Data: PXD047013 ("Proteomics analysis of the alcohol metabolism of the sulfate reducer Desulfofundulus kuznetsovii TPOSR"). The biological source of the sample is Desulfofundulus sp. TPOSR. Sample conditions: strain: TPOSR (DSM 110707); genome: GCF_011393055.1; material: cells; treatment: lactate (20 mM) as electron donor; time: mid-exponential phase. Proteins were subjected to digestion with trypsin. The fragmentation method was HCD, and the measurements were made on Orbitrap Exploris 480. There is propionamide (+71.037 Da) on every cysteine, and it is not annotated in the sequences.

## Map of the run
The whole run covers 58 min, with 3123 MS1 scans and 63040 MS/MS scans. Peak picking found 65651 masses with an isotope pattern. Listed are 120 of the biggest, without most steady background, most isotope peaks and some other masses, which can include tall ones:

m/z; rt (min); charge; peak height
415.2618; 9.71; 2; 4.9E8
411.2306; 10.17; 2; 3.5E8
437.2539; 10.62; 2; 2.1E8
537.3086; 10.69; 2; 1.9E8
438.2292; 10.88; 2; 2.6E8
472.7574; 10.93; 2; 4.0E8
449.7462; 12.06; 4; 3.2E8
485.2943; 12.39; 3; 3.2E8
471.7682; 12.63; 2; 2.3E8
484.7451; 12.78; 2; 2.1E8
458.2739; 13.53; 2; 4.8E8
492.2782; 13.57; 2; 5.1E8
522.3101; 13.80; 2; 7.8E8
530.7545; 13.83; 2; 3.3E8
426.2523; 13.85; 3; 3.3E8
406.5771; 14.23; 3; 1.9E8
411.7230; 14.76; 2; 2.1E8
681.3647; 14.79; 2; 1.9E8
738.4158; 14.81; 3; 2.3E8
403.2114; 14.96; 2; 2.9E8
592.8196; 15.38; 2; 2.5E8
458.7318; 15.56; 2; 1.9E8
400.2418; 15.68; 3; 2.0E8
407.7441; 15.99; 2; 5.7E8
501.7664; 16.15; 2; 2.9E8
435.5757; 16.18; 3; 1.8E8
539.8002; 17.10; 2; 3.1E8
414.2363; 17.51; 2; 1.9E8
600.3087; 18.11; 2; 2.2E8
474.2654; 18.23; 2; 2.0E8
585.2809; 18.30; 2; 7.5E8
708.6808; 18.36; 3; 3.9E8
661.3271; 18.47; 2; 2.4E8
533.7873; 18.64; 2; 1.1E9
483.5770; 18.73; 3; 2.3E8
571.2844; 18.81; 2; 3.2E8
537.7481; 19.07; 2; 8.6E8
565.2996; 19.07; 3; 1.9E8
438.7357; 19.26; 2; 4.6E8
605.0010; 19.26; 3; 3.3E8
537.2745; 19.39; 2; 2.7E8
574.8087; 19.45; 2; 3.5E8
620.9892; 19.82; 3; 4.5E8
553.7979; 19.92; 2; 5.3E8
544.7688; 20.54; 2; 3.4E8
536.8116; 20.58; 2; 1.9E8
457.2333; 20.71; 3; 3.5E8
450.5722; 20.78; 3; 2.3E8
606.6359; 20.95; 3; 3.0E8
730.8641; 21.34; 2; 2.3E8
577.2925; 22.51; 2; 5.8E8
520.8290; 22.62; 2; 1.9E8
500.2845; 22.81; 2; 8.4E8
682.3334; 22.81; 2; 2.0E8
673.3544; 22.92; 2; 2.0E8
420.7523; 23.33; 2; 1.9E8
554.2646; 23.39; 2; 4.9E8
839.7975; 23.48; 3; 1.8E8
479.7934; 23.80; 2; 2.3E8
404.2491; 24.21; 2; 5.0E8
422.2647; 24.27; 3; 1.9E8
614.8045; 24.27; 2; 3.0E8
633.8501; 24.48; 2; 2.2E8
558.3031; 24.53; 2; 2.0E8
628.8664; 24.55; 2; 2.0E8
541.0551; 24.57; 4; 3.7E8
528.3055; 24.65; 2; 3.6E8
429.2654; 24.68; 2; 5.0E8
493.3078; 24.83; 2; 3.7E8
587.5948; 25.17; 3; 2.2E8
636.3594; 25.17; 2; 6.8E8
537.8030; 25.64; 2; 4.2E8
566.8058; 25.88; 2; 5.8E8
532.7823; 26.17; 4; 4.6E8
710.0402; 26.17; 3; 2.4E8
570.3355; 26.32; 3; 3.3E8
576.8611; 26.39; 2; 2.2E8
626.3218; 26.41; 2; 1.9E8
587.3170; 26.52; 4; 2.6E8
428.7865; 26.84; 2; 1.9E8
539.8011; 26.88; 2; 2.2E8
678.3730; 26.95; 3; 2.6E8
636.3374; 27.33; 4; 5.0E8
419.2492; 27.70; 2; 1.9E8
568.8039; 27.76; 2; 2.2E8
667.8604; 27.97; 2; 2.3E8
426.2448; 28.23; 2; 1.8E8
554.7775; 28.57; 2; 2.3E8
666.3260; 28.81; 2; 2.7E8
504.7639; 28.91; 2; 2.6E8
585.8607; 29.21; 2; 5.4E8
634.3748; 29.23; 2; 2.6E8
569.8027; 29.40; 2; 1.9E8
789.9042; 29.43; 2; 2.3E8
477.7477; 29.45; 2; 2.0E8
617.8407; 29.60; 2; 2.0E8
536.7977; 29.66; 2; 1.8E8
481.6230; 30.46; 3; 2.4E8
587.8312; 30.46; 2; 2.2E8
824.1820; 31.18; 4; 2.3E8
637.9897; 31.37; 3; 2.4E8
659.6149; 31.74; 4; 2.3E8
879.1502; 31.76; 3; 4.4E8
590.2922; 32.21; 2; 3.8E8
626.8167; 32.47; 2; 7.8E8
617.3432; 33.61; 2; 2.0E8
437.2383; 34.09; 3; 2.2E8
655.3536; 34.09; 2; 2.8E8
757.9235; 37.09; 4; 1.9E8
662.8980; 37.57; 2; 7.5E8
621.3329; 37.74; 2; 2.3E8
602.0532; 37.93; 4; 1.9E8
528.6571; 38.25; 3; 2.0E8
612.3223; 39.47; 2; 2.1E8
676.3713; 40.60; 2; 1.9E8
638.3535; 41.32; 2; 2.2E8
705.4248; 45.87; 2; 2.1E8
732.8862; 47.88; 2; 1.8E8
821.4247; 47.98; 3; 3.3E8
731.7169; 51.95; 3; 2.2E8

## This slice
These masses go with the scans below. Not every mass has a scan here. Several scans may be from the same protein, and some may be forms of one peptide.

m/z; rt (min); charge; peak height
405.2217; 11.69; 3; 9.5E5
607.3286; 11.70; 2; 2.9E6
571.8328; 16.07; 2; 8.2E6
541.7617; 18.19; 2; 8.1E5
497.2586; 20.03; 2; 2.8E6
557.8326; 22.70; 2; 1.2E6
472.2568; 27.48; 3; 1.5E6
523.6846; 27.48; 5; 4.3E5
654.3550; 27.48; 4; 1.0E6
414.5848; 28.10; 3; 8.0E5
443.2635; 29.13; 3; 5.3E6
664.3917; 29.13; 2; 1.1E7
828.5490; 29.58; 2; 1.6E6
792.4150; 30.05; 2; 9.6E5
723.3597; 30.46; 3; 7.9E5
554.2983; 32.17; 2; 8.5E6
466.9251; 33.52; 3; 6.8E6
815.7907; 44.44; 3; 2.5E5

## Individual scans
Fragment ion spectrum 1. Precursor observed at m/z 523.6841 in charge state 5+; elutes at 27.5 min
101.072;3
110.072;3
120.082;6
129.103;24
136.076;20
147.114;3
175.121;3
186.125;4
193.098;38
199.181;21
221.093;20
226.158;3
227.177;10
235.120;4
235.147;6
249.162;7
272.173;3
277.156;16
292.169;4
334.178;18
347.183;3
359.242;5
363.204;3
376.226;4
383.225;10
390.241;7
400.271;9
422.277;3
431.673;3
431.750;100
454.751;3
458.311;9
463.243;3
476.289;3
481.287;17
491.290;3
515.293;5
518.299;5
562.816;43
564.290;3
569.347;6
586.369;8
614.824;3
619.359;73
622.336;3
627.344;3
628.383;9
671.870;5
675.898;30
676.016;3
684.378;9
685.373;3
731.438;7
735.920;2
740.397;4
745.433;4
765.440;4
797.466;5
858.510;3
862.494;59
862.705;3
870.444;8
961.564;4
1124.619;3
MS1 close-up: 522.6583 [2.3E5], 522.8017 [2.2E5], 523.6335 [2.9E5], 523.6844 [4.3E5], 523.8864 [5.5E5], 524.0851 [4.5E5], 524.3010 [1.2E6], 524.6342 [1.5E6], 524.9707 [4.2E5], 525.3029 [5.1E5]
Fragment matches: y1-H2O+ at 129.103 | a2+ at 199.181 | imm(Y) at 136.076 | y5-NH3++ at 334.178 | b2+ at 227.177 | y5+ at 684.378 | b3+ at 390.241 | y4+ at 569.347 | imm(F) at 120.082 | y6+ at 797.466 | imm(Q) at 101.072 | b13-NH3++ at 685.373 | y18+++ at 676.016 | y10++ at 614.824 | y7-NH3++ at 454.751 | y9++ at 564.290 | y3+ at 422.277 | y1+ at 147.114
Best hit: LLYKAPEDGKTAVTSDQIDFFKK [90%]
Source protein: NAD(P)-dependent iron-only hydrogenase diaphorase component flavoprotein (SAMN02745219_01251, A0A1M6EML6, Desulfofundulus thermosubterraneus)
Likely co-fragmented peptide: GYILYVPHIDKPR, charge 3, m/z 524.30; its peaks: y1+ at 175.121 | b2+ at 221.093 | y2+ at 272.173 | y3+ at 400.271 | y4+ at 515.293 | y5+ at 628.383 | y6+ at 765.440 | y7+ at 862.494 | y8+ at 961.564

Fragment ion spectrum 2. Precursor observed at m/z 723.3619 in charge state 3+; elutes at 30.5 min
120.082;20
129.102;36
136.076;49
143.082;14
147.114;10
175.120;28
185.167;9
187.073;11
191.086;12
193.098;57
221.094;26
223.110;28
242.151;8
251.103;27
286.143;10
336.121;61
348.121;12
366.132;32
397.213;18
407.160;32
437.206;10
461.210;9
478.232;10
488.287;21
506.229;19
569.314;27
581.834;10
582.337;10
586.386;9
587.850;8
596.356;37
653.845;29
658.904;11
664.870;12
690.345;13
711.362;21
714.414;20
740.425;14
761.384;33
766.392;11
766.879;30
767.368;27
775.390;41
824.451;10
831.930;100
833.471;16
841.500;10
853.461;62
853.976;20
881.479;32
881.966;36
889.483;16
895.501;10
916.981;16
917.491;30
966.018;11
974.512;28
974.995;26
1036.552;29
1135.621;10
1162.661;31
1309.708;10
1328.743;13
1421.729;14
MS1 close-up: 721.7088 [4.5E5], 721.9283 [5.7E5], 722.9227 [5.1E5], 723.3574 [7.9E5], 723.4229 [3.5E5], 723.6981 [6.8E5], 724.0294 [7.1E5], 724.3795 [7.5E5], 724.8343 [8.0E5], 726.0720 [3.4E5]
Fragment matches: y15++ at 831.930 | b3+ at 336.121 | a2+ at 193.098 | imm(Y) at 136.076 | y14++ at 775.390 | y7+ at 761.384 | b4+ at 407.160 | y16++ at 881.479 | y14-NH3++ at 766.879 | y12++ at 653.845 | y9+ at 1036.552 | y1+ at 175.120 | y18++ at 974.512 | b2+ at 221.094 | y13++ at 711.362 | y4+ at 488.287 | imm(F) at 120.082 | b5+ at 506.229 | y8+ at 889.483 | y17++ at 916.981 | y13+ at 1421.729 | y6+ at 690.345 | y14-H2O++ at 766.392 | internal DA at 187.073 | a5+ at 478.232 | y10+ at 1135.621 | internal DAV at 286.143 | internal IQ at 242.151
Best hit: GYDAVIQDGNVFKASDAIER [99%]
Source protein: DUF4007 domain-containing protein (SAMN02745219_01081, A0A1M6E0V2, Desulfofundulus thermosubterraneus)

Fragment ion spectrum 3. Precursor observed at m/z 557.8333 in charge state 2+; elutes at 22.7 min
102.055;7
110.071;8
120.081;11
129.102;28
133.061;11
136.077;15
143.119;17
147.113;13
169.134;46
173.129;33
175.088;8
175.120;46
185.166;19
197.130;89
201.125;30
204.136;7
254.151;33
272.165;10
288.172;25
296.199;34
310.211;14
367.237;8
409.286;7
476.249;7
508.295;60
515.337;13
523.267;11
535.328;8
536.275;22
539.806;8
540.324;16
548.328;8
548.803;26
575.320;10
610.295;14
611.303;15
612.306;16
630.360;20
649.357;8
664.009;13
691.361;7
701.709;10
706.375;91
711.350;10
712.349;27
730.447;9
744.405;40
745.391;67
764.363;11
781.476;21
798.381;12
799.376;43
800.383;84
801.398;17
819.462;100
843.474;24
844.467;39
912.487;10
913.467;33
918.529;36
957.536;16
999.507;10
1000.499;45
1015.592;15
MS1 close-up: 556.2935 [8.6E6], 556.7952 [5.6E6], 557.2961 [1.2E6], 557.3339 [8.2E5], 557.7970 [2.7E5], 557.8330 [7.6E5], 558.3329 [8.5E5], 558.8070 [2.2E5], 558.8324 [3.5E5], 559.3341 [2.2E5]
Fragment matches: y9+ at 819.462 | y8+ at 706.375 | b2+ at 197.130 | y11++ at 508.295 | a2+ at 169.134 | y10+ at 918.529 | b3+ at 296.199 | y1-H2O+ at 129.102 | y6+ at 536.275 | y11+ at 1015.592 | y1+ at 147.113 | y7+ at 649.357 | internal PVIG at 367.237 | y2+ at 204.136 | b4+ at 409.286
Best hit: VPVIGITGSSGK [90%]
Source protein: UDP-N-acetylmuramoyl-tripeptide--D-alanyl-D-alanine ligase (murF, A0A1M6CD42, Desulfofundulus thermosubterraneus)
Likely co-fragmented peptide: GTLVNDQVLR, charge 2, m/z 557.82; its peaks: y1+ at 175.120 | y4+ at 515.337 | y5+ at 630.360 | y6+ at 744.405 | y7+ at 843.474

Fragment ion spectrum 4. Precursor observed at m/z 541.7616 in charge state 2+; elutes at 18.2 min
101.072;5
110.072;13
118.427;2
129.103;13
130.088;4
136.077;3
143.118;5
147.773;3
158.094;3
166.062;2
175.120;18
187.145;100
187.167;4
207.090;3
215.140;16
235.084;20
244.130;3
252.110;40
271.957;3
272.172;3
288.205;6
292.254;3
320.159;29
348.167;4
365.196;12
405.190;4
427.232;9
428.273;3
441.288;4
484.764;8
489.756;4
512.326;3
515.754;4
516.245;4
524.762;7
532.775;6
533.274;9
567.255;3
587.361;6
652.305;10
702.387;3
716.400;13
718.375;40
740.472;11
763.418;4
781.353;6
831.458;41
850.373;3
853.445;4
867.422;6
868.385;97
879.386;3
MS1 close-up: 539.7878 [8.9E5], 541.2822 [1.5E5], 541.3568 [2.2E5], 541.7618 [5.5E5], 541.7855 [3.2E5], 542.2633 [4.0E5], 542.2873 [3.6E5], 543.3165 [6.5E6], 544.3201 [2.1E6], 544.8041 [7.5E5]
Fragment matches: a2+ at 187.145 | y7+ at 868.385 | y1+ at 175.120 | b2+ at 215.140 | y5+ at 652.305 | y6+ at 781.353 | y7-H2O+ at 850.373 | y1-NH3+ at 158.094
Best hit: TISENSFER [70%]
Source protein: DUF4007 domain-containing protein (SAMN02745219_01081, A0A1M6E0V2, Desulfofundulus thermosubterraneus), if the peptide is right

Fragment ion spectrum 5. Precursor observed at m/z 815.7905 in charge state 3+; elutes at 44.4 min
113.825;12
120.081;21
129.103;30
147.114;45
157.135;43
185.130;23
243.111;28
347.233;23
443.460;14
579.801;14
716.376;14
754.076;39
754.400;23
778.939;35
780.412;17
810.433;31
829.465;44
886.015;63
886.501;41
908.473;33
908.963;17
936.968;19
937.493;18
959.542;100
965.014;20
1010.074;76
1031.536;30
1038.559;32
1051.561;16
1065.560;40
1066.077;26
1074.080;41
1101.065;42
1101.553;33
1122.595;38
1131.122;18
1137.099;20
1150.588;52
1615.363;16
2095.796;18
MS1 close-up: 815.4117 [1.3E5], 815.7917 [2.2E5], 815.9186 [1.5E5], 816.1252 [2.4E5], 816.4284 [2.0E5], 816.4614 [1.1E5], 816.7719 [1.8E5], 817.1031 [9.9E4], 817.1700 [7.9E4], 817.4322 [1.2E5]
Fragment matches: y16++ at 959.542 | y17++ at 1010.074 | y15++ at 886.015 | y1+ at 147.114 | y14++ at 829.465 | a2+ at 157.135 | y18++ at 1074.080 | y18-NH3++ at 1065.560 | y19-NH3++ at 1122.595 | y13++ at 778.939 | y1-H2O+ at 129.103 | internal NQ at 243.111 | y3+ at 347.233 | b2+ at 185.130 | imm(F) at 120.081 | b16++ at 936.968 | y19++ at 1131.122
Best hit: ALNQTFITPLEREDIMLLTVK [99%]
Source protein: DUF47 domain-containing protein (SAMN02745219_02464, A0A1M6IZL8, Desulfofundulus thermosubterraneus)

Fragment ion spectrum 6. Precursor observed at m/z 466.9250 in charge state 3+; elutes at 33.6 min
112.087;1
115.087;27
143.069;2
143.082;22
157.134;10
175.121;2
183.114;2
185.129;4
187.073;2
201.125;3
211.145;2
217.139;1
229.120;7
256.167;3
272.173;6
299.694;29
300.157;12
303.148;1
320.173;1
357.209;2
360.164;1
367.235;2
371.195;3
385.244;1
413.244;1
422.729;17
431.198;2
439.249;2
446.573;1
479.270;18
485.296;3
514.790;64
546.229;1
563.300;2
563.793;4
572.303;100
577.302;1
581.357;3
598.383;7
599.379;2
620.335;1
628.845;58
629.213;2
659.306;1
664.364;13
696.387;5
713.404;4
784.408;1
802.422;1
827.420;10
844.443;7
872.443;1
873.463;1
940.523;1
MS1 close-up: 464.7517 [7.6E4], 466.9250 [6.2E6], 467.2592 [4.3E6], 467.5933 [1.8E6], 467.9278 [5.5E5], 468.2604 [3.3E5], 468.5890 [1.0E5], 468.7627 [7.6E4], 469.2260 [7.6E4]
Fragment matches: y10++ at 572.303 | y9++ at 514.790 | y11++ at 628.845 | y5++ at 299.694 | a2+ at 115.087 | b2+ at 143.082 | y8++ at 479.270 | y7++ at 422.729 | y12++ at 664.364 | internal ALD at 300.157 | internal AL-CO at 157.134 | y7-NH3+ at 827.420 | internal LD at 229.120 | y5+ at 598.383 | y7+ at 844.443 | y2+ at 272.173 | y6-NH3+ at 696.387 | y6+ at 713.404 | internal AL at 185.129 | y10-NH3++ at 563.793 | y5-NH3+ at 581.357 | b4+ at 371.195 | internal LD-CO at 201.125 | b3+ at 256.167 | y4+ at 485.296 | y1+ at 175.121 | y10-H2O++ at 563.300 | internal DAIM at 431.198 | internal DA at 187.073 | y6++ at 357.209 | y11-NH3++ at 620.335 | internal LDAI at 413.244 | imm(R-NH3) at 112.087
Best hit: AALDAIMDLGRPR [99%]
Source protein: Bifunctional protein PyrR (pyrR, A0A1M6BTN6, Desulfofundulus thermosubterraneus)

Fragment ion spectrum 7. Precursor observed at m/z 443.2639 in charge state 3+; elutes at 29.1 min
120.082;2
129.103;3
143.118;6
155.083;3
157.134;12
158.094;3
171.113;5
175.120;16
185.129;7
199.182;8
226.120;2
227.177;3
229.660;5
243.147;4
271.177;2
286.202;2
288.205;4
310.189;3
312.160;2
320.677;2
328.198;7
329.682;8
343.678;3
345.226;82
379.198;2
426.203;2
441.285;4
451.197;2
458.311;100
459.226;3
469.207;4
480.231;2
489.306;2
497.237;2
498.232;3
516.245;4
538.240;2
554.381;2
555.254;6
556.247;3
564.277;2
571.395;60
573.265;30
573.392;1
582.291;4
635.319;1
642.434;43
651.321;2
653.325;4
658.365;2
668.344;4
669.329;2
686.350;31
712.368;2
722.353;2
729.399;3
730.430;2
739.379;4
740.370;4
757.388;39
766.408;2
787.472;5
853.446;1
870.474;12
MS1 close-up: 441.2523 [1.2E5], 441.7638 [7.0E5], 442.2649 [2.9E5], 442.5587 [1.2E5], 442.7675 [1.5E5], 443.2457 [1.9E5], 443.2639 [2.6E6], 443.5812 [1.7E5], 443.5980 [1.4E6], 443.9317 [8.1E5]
Fragment matches: y4+ at 458.311 | y3+ at 345.226 | y5+ at 571.395 | y6+ at 642.434 | b8+ at 757.388 | b7+ at 686.350 | b6+ at 573.265 | y1+ at 175.120 | internal LA-CO at 157.134 | b9+ at 870.474 | internal LI-CO at 199.182 | internal LA at 185.129 | y3-NH3+ at 328.198 | internal GL-CO at 143.118 | b6-H2O+ at 555.254 | internal GL at 171.113 | y4++ at 229.660 | b7-H2O+ at 668.344 | b8-H2O+ at 739.379 | b2+ at 243.147 | y4-NH3+ at 441.285 | b5+ at 516.245 | y2+ at 288.205 | internal LI at 227.177 | y1-NH3+ at 158.094 | b5-H2O+ at 498.232 | b7++ at 343.678 | b7-NH3+ at 669.329 | y5++ at 286.202 | y2-NH3+ at 271.177 | b2-NH3+ at 226.120 | b8++ at 379.198 | b9-NH3+ at 853.446
Best hit: NKGTDGLALIGIR [98%]
Source protein: Bifunctional protein PyrR (pyrR, A0A1M6BTN6, Desulfofundulus thermosubterraneus)

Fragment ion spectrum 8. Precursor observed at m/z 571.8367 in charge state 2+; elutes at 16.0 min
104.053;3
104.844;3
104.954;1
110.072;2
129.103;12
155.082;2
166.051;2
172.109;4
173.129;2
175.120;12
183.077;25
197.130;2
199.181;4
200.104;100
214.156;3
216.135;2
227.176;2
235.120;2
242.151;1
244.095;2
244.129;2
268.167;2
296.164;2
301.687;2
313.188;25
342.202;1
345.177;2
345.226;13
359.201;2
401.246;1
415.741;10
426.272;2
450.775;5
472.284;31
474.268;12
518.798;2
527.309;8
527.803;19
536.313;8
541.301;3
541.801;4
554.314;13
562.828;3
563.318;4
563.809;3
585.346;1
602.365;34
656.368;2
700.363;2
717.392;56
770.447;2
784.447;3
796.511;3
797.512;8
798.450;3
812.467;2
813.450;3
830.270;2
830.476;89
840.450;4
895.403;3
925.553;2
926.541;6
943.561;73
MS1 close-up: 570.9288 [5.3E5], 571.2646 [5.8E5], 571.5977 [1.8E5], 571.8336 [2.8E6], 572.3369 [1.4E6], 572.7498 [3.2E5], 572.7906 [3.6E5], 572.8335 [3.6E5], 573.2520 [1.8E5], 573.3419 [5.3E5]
Fragment matches: b2+ at 200.104 | y7+ at 830.476 | y8+ at 943.561 | y6+ at 717.392 | y5+ at 602.365 | y8++ at 472.284 | b2-NH3+ at 183.077 | b3+ at 313.188 | y9-NH3++ at 527.803 | y3+ at 345.226 | y1+ at 175.120 | y4+ at 474.268 | y7++ at 415.741 | y9-H2O++ at 527.309 | y9++ at 536.313 | y8-NH3+ at 926.541 | a2+ at 172.109 | precursor-NH3++ at 563.318 | internal IL-CO at 199.181 | precursor-H2O++ at 562.828 | internal QI-CO at 214.156 | b5+ at 541.301 | y7-NH3+ at 813.450 | internal IL at 227.176 | internal DK-CO at 216.135 | b4+ at 426.272 | y6-NH3+ at 700.363 | y6++ at 359.201 | y5++ at 301.687 | b3-NH3+ at 296.164 | y8-H2O+ at 925.553 | internal DK at 244.129 | y7-H2O+ at 812.467 | internal ILD at 342.202 | internal QI at 242.151
Best hit: AQILDKEGIR [90%]
Source protein: Bifunctional protein PyrR (pyrR, A0A1M6BTN6, Desulfofundulus thermosubterraneus)

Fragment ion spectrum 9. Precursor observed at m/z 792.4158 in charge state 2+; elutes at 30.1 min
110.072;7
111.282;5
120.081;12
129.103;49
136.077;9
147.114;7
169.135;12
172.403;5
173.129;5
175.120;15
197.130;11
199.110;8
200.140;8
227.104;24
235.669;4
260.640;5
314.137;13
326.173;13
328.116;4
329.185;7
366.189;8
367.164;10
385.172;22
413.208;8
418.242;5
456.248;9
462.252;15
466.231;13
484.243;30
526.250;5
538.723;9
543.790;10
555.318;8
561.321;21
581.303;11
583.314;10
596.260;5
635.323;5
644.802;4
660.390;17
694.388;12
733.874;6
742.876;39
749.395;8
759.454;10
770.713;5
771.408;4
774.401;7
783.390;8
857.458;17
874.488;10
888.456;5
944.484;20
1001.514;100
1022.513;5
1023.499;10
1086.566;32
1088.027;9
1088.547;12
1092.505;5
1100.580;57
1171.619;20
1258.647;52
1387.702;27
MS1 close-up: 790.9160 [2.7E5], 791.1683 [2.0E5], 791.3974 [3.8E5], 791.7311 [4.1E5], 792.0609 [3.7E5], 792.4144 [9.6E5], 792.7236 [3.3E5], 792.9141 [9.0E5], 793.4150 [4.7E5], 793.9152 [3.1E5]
Fragment matches: y9+ at 1001.514 | y10+ at 1100.580 | y12+ at 1258.647 | y14++ at 742.876 | b5+ at 484.243 | y13+ at 1387.702 | internal PE at 227.104 | internal PESA at 385.172 | y11+ at 1171.619 | y8+ at 944.484 | y7+ at 857.458 | y1+ at 175.120 | b3+ at 326.173 | internal PES at 314.137 | b5-H2O+ at 466.231 | a2+ at 169.135 | y6+ at 694.388 | y5+ at 581.303 | b2+ at 197.130 | b6+ at 583.314 | a5+ at 456.248 | imm(Y) at 136.077 | b4+ at 413.208 | a6+ at 555.318 | internal PE-CO at 199.110 | y14-H2O++ at 733.874 | y4+ at 418.242
Best hit: VPESAVGSYLYTAAR [90%]
Source protein: DUF4007 domain-containing protein (SAMN02745219_01081, A0A1M6E0V2, Desulfofundulus thermosubterraneus)

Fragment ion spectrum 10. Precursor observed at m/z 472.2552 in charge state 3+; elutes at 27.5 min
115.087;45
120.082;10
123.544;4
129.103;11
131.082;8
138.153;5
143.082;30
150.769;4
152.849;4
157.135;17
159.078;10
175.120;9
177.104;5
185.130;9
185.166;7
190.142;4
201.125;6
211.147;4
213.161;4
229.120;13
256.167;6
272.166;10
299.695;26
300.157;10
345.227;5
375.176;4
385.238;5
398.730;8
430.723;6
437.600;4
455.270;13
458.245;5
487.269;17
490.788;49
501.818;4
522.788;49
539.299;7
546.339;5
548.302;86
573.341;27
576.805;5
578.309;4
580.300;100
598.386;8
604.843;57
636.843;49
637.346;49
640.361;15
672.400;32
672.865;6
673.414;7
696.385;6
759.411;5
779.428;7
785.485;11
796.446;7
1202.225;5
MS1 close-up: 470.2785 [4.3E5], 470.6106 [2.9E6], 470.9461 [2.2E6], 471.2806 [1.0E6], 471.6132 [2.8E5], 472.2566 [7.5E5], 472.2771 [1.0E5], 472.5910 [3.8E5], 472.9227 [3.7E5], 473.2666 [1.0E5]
Against scan 6, this peptide measures about 15.99 Da heavier. The peaks in common include scan 6's b2+, b3+, y1+, y5+ and y5++. Shifted by that mass, divided by the ion's charge: scan 6's y7++ to 430.723, y8++ to 487.269, y9++ to 522.788, y10++ to 580.300, y11++ to 636.843.
Fragment matches: y10++ at 580.300 | y10-CH4SO++ at 548.302 | y11-CH4SO++ at 604.843 | y9-CH4SO++ at 490.788 | y9++ at 522.788 | y11++ 13C at 637.346 | y11++ at 636.843 | a2+ at 115.087 | b2+ at 143.082 | y5++ at 299.695 | y8++ at 487.269 | y8-CH4SO++ at 455.270 | internal ALD at 300.157 | y1+ at 175.120 | y5+ at 598.386 | y7-CH4SO++ at 398.730 | y7-CH4SO+ at 796.446 | y7++ at 430.723 | y6-NH3+ at 696.385 | b3+ at 256.167
Best hit: AALDAIM(ox)DLGRPR [99%]
Source protein: Bifunctional protein PyrR (pyrR, A0A1M6BTN6, Desulfofundulus thermosubterraneus)

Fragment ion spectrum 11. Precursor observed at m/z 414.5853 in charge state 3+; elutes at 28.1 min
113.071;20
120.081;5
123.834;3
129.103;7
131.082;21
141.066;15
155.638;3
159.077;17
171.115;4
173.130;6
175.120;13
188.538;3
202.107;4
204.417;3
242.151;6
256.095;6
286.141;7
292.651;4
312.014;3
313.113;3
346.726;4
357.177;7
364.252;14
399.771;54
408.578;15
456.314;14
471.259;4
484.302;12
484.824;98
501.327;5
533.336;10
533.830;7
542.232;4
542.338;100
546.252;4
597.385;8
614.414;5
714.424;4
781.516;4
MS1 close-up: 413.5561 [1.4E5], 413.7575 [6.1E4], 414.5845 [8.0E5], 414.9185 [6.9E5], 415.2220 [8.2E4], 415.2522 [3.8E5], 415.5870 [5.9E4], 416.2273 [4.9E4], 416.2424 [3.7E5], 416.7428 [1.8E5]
Fragment matches: y10++ at 542.338 | y9++ at 484.824 | y7++ at 399.771 | a2+ at 131.082 | b2+ at 159.077 | precursor-H2O+++ at 408.578 | b2-H2O+ at 141.066 | y8++ at 456.314 | y6++ at 364.252 | y1+ at 175.120 | y4-NH3+ at 484.302 | y10-H2O++ at 533.336 | y5-NH3+ at 597.385 | internal DGL at 286.141 | y10-NH3++ at 533.830 | internal DGLA at 357.177 | b3-H2O+ at 256.095 | internal GLA at 242.151 | y5+ at 614.414 | y4+ at 501.327 | internal GL at 171.115 | b4-H2O+ at 313.113
Best hit: GTDGLALIGIRR [99%]
Source protein: Bifunctional protein PyrR (pyrR, A0A1M6BTN6, Desulfofundulus thermosubterraneus)

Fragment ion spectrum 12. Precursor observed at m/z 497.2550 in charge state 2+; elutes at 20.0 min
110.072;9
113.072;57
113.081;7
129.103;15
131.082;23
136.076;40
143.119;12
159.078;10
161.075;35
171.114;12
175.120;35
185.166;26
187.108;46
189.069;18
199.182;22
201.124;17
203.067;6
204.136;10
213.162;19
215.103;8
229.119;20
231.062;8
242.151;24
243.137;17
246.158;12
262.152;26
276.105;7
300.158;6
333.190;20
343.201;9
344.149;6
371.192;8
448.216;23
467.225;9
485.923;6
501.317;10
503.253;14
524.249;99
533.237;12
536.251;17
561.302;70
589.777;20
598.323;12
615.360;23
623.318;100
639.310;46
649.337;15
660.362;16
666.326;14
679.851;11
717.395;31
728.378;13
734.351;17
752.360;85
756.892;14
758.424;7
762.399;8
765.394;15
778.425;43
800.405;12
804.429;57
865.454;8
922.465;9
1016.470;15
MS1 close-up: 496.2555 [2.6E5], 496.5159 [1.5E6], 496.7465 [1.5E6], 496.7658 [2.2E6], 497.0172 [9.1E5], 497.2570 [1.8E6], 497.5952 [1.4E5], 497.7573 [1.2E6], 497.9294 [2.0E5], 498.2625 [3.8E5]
Fragment matches: y5+ at 623.318 | y4+ at 524.249 | y6+ at 752.360 | imm(Y) at 136.076 | y1+ at 175.120 | b3+ at 242.151 | y6-H2O+ at 734.351 | a4+ at 343.201 | y8+ at 922.465 | y3+ at 467.225 | b4+ at 371.192 | y7+ at 865.454 | internal GLE at 300.158
Best hit: AGLEVGYER [99%]
Source protein: Histidinol-phosphatase (GFC01_12535, A0A6N7ISH1, Desulfofundulus thermobenzoicus)

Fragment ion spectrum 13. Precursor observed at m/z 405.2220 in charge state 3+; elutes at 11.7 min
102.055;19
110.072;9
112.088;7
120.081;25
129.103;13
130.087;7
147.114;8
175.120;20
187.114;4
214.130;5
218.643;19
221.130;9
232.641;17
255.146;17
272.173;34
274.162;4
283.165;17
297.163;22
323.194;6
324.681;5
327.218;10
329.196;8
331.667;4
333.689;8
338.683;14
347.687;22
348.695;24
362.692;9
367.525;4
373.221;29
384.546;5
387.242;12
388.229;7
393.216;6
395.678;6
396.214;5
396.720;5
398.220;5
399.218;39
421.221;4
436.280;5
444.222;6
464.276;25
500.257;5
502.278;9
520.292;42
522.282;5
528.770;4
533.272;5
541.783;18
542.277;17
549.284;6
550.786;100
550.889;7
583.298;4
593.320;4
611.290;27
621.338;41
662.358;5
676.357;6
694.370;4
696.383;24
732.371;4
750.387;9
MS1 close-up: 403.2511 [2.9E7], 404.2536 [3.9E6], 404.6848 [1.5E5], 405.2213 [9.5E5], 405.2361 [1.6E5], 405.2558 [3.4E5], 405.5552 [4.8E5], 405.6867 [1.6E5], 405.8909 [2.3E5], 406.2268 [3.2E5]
Fragment matches: y9++ at 550.786 | y4+ at 520.292 | y5+ at 621.338 | precursor-H2O+++ at 399.218 | y2+ at 272.173 | y3+ at 373.221 | b4+ at 464.276 | imm(F) at 120.081 | b5++ at 297.163 | b6++ at 347.687 | y1+ at 175.120 | imm(E) at 102.055 | y9-H2O++ at 541.783 | y2-NH3+ at 255.146 | b4++ at 232.641 | y9-NH3++ at 542.277 | b6-H2O++ at 338.683 | b3+ at 327.218 | imm(H) at 110.072 | y4-H2O+ at 502.278 | y6+ at 750.387 | imm(R-NH3) at 112.088 | b6-H2O+ at 676.357 | y7++ at 444.222 | a4+ at 436.280 | y8++ at 522.282 | internal GR at 214.130 | y9+++ at 367.525 | y6-H2O+ at 732.371 | b7++ at 421.221 | b6+ at 694.370 | b5+ at 593.320 | y3++ at 187.114
Best hit: LGRHETFTPR [99%]
Source protein: DUF4007 domain-containing protein (SAMN02745219_01081, A0A1M6E0V2, Desulfofundulus thermosubterraneus)

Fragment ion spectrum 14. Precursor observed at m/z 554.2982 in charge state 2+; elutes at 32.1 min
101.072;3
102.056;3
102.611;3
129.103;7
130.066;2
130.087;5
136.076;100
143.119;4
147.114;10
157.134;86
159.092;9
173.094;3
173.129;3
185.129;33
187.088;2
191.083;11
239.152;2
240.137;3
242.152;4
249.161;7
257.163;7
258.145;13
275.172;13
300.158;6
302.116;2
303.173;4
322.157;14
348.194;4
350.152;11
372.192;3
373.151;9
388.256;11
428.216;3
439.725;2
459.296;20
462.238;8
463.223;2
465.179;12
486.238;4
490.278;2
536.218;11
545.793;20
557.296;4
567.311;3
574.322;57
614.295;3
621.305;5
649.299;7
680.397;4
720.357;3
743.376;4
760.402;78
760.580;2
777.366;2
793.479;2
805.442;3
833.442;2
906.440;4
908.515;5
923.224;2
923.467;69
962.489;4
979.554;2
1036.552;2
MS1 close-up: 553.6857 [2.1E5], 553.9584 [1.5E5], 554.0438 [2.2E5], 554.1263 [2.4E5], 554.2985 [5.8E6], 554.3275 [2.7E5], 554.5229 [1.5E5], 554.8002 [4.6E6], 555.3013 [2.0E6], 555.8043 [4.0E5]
Fragment matches: imm(Y) at 136.076 | a2+ at 157.134 | y6+ at 760.402 | y7+ at 923.467 | y5+ at 574.322 | b2+ at 185.129 | y4+ at 459.296 | internal YW-CO at 322.157 | y2-NH3+ at 258.145 | y2+ at 275.172 | internal YWD at 465.179 | internal YWDA at 536.218 | y3+ at 388.256 | internal YW at 350.152 | y1+ at 147.114 | imm(W) at 159.092 | internal WDA at 373.151 | y7++ at 462.238 | y1-H2O+ at 129.103 | b5+ at 649.299 | y2-H2O+ at 257.163 | internal DAL at 300.158 | y1-NH3+ at 130.087 | a5+ at 621.305 | internal WDAL at 486.238 | y7-NH3+ at 906.440 | internal LQ at 242.152 | y5-NH3+ at 557.296 | y6-NH3+ at 743.376 | b3+ at 348.194 | imm(Q) at 101.072 | internal DALQ at 428.216 | y6-NH3++ at 372.192 | y8+ at 1036.552 | internal WD at 302.116
Best hit: ALYWDALQK [99%]
Source protein: DUF4007 domain-containing protein (SAMN02745219_01081, A0A1M6E0V2, Desulfofundulus thermosubterraneus)

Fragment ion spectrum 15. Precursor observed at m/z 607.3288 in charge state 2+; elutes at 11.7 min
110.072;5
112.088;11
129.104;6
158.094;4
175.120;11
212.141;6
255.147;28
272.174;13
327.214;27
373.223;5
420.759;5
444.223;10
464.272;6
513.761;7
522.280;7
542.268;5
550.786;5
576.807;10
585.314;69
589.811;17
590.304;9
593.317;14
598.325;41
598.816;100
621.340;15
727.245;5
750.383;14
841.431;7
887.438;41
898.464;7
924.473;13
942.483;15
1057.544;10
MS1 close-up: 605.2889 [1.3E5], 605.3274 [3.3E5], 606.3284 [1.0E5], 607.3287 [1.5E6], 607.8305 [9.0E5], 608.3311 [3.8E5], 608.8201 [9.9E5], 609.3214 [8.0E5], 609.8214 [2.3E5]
The same neutral mass as scan 13, at another charge and at about the same time. Shared peaks include that scan's y1+, y2+, y3+, y5+, y6+, y7++, y8++ and y9++.
Fragment matches: precursor-NH3++ at 598.816 | y7+ at 887.438 | precursor-H2O++ at 598.325 | y2-NH3+ at 255.147 | b3+ at 327.214 | y5+ at 621.340 | b8+ at 942.483 | b5+ at 593.317 | y6+ at 750.383 | y2+ at 272.174 | b8-H2O+ at 924.473 | y1+ at 175.120 | imm(R-NH3) at 112.088 | y7++ at 444.223 | y8++ at 522.280 | b7+ at 841.431 | y8-NH3++ at 513.761 | b4+ at 464.272 | y9-NH3++ at 542.268 | imm(H) at 110.072 | y9++ at 550.786 | y3+ at 373.223 | y1-NH3+ at 158.094
Best hit: LGRHETFTPR [99%]
Source protein: DUF4007 domain-containing protein (SAMN02745219_01081, A0A1M6E0V2, Desulfofundulus thermosubterraneus)

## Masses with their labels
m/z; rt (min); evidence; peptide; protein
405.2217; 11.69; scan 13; LGRHETFTPR; DUF4007 domain-containing protein (A0A1M6E0V2)
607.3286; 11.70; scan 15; LGRHETFTPR; DUF4007 domain-containing protein (A0A1M6E0V2)
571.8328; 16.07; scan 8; AQILDKEGIR; pyrR
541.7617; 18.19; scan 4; TISENSFER (uncertain); DUF4007 domain-containing protein (A0A1M6E0V2), if the peptide is right
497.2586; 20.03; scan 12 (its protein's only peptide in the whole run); AGLEVGYER; Histidinol-phosphatase (A0A6N7ISH1) (rests on one peptide)
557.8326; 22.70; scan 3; VPVIGITGSSGK; murF
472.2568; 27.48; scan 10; AALDAIM(ox)DLGRPR; pyrR
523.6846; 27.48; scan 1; LLYKAPEDGKTAVTSDQIDFFKK; NAD(P)-dependent iron-only hydrogenase diaphorase component flavoprotein (A0A1M6EML6)
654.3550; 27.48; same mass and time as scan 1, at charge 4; LLYKAPEDGKTAVTSDQIDFFKK; NAD(P)-dependent iron-only hydrogenase diaphorase component flavoprotein (A0A1M6EML6)
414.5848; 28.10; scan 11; GTDGLALIGIRR; pyrR
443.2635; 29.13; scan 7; NKGTDGLALIGIR; pyrR
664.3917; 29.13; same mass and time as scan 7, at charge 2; NKGTDGLALIGIR; pyrR
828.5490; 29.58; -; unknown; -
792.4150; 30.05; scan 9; VPESAVGSYLYTAAR; DUF4007 domain-containing protein (A0A1M6E0V2)
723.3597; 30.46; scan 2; GYDAVIQDGNVFKASDAIER; DUF4007 domain-containing protein (A0A1M6E0V2)
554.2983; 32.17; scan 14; ALYWDALQK; DUF4007 domain-containing protein (A0A1M6E0V2)
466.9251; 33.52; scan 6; AALDAIMDLGRPR; pyrR
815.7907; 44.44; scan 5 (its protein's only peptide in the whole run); ALNQTFITPLEREDIMLLTVK; DUF47 domain-containing protein (A0A1M6IZL8) (rests on one peptide)

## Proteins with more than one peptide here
- Scans 2, 9, 13, 14 and 15: 4 peptides of DUF4007 domain-containing protein (SAMN02745219_01081, A0A1M6E0V2, Desulfofundulus thermosubterraneus). These scans cover residues 17-26, 33-52, 255-269 and 293-301 of its 309 residues. Scan 4 may belong here too.
- Scans 6, 7, 8, 10 and 11: 4 peptides of Bifunctional protein PyrR (pyrR, A0A1M6BTN6, Desulfofundulus thermosubterraneus). These scans cover residues 5-14, 28-41 and 114-126 of its 179 residues.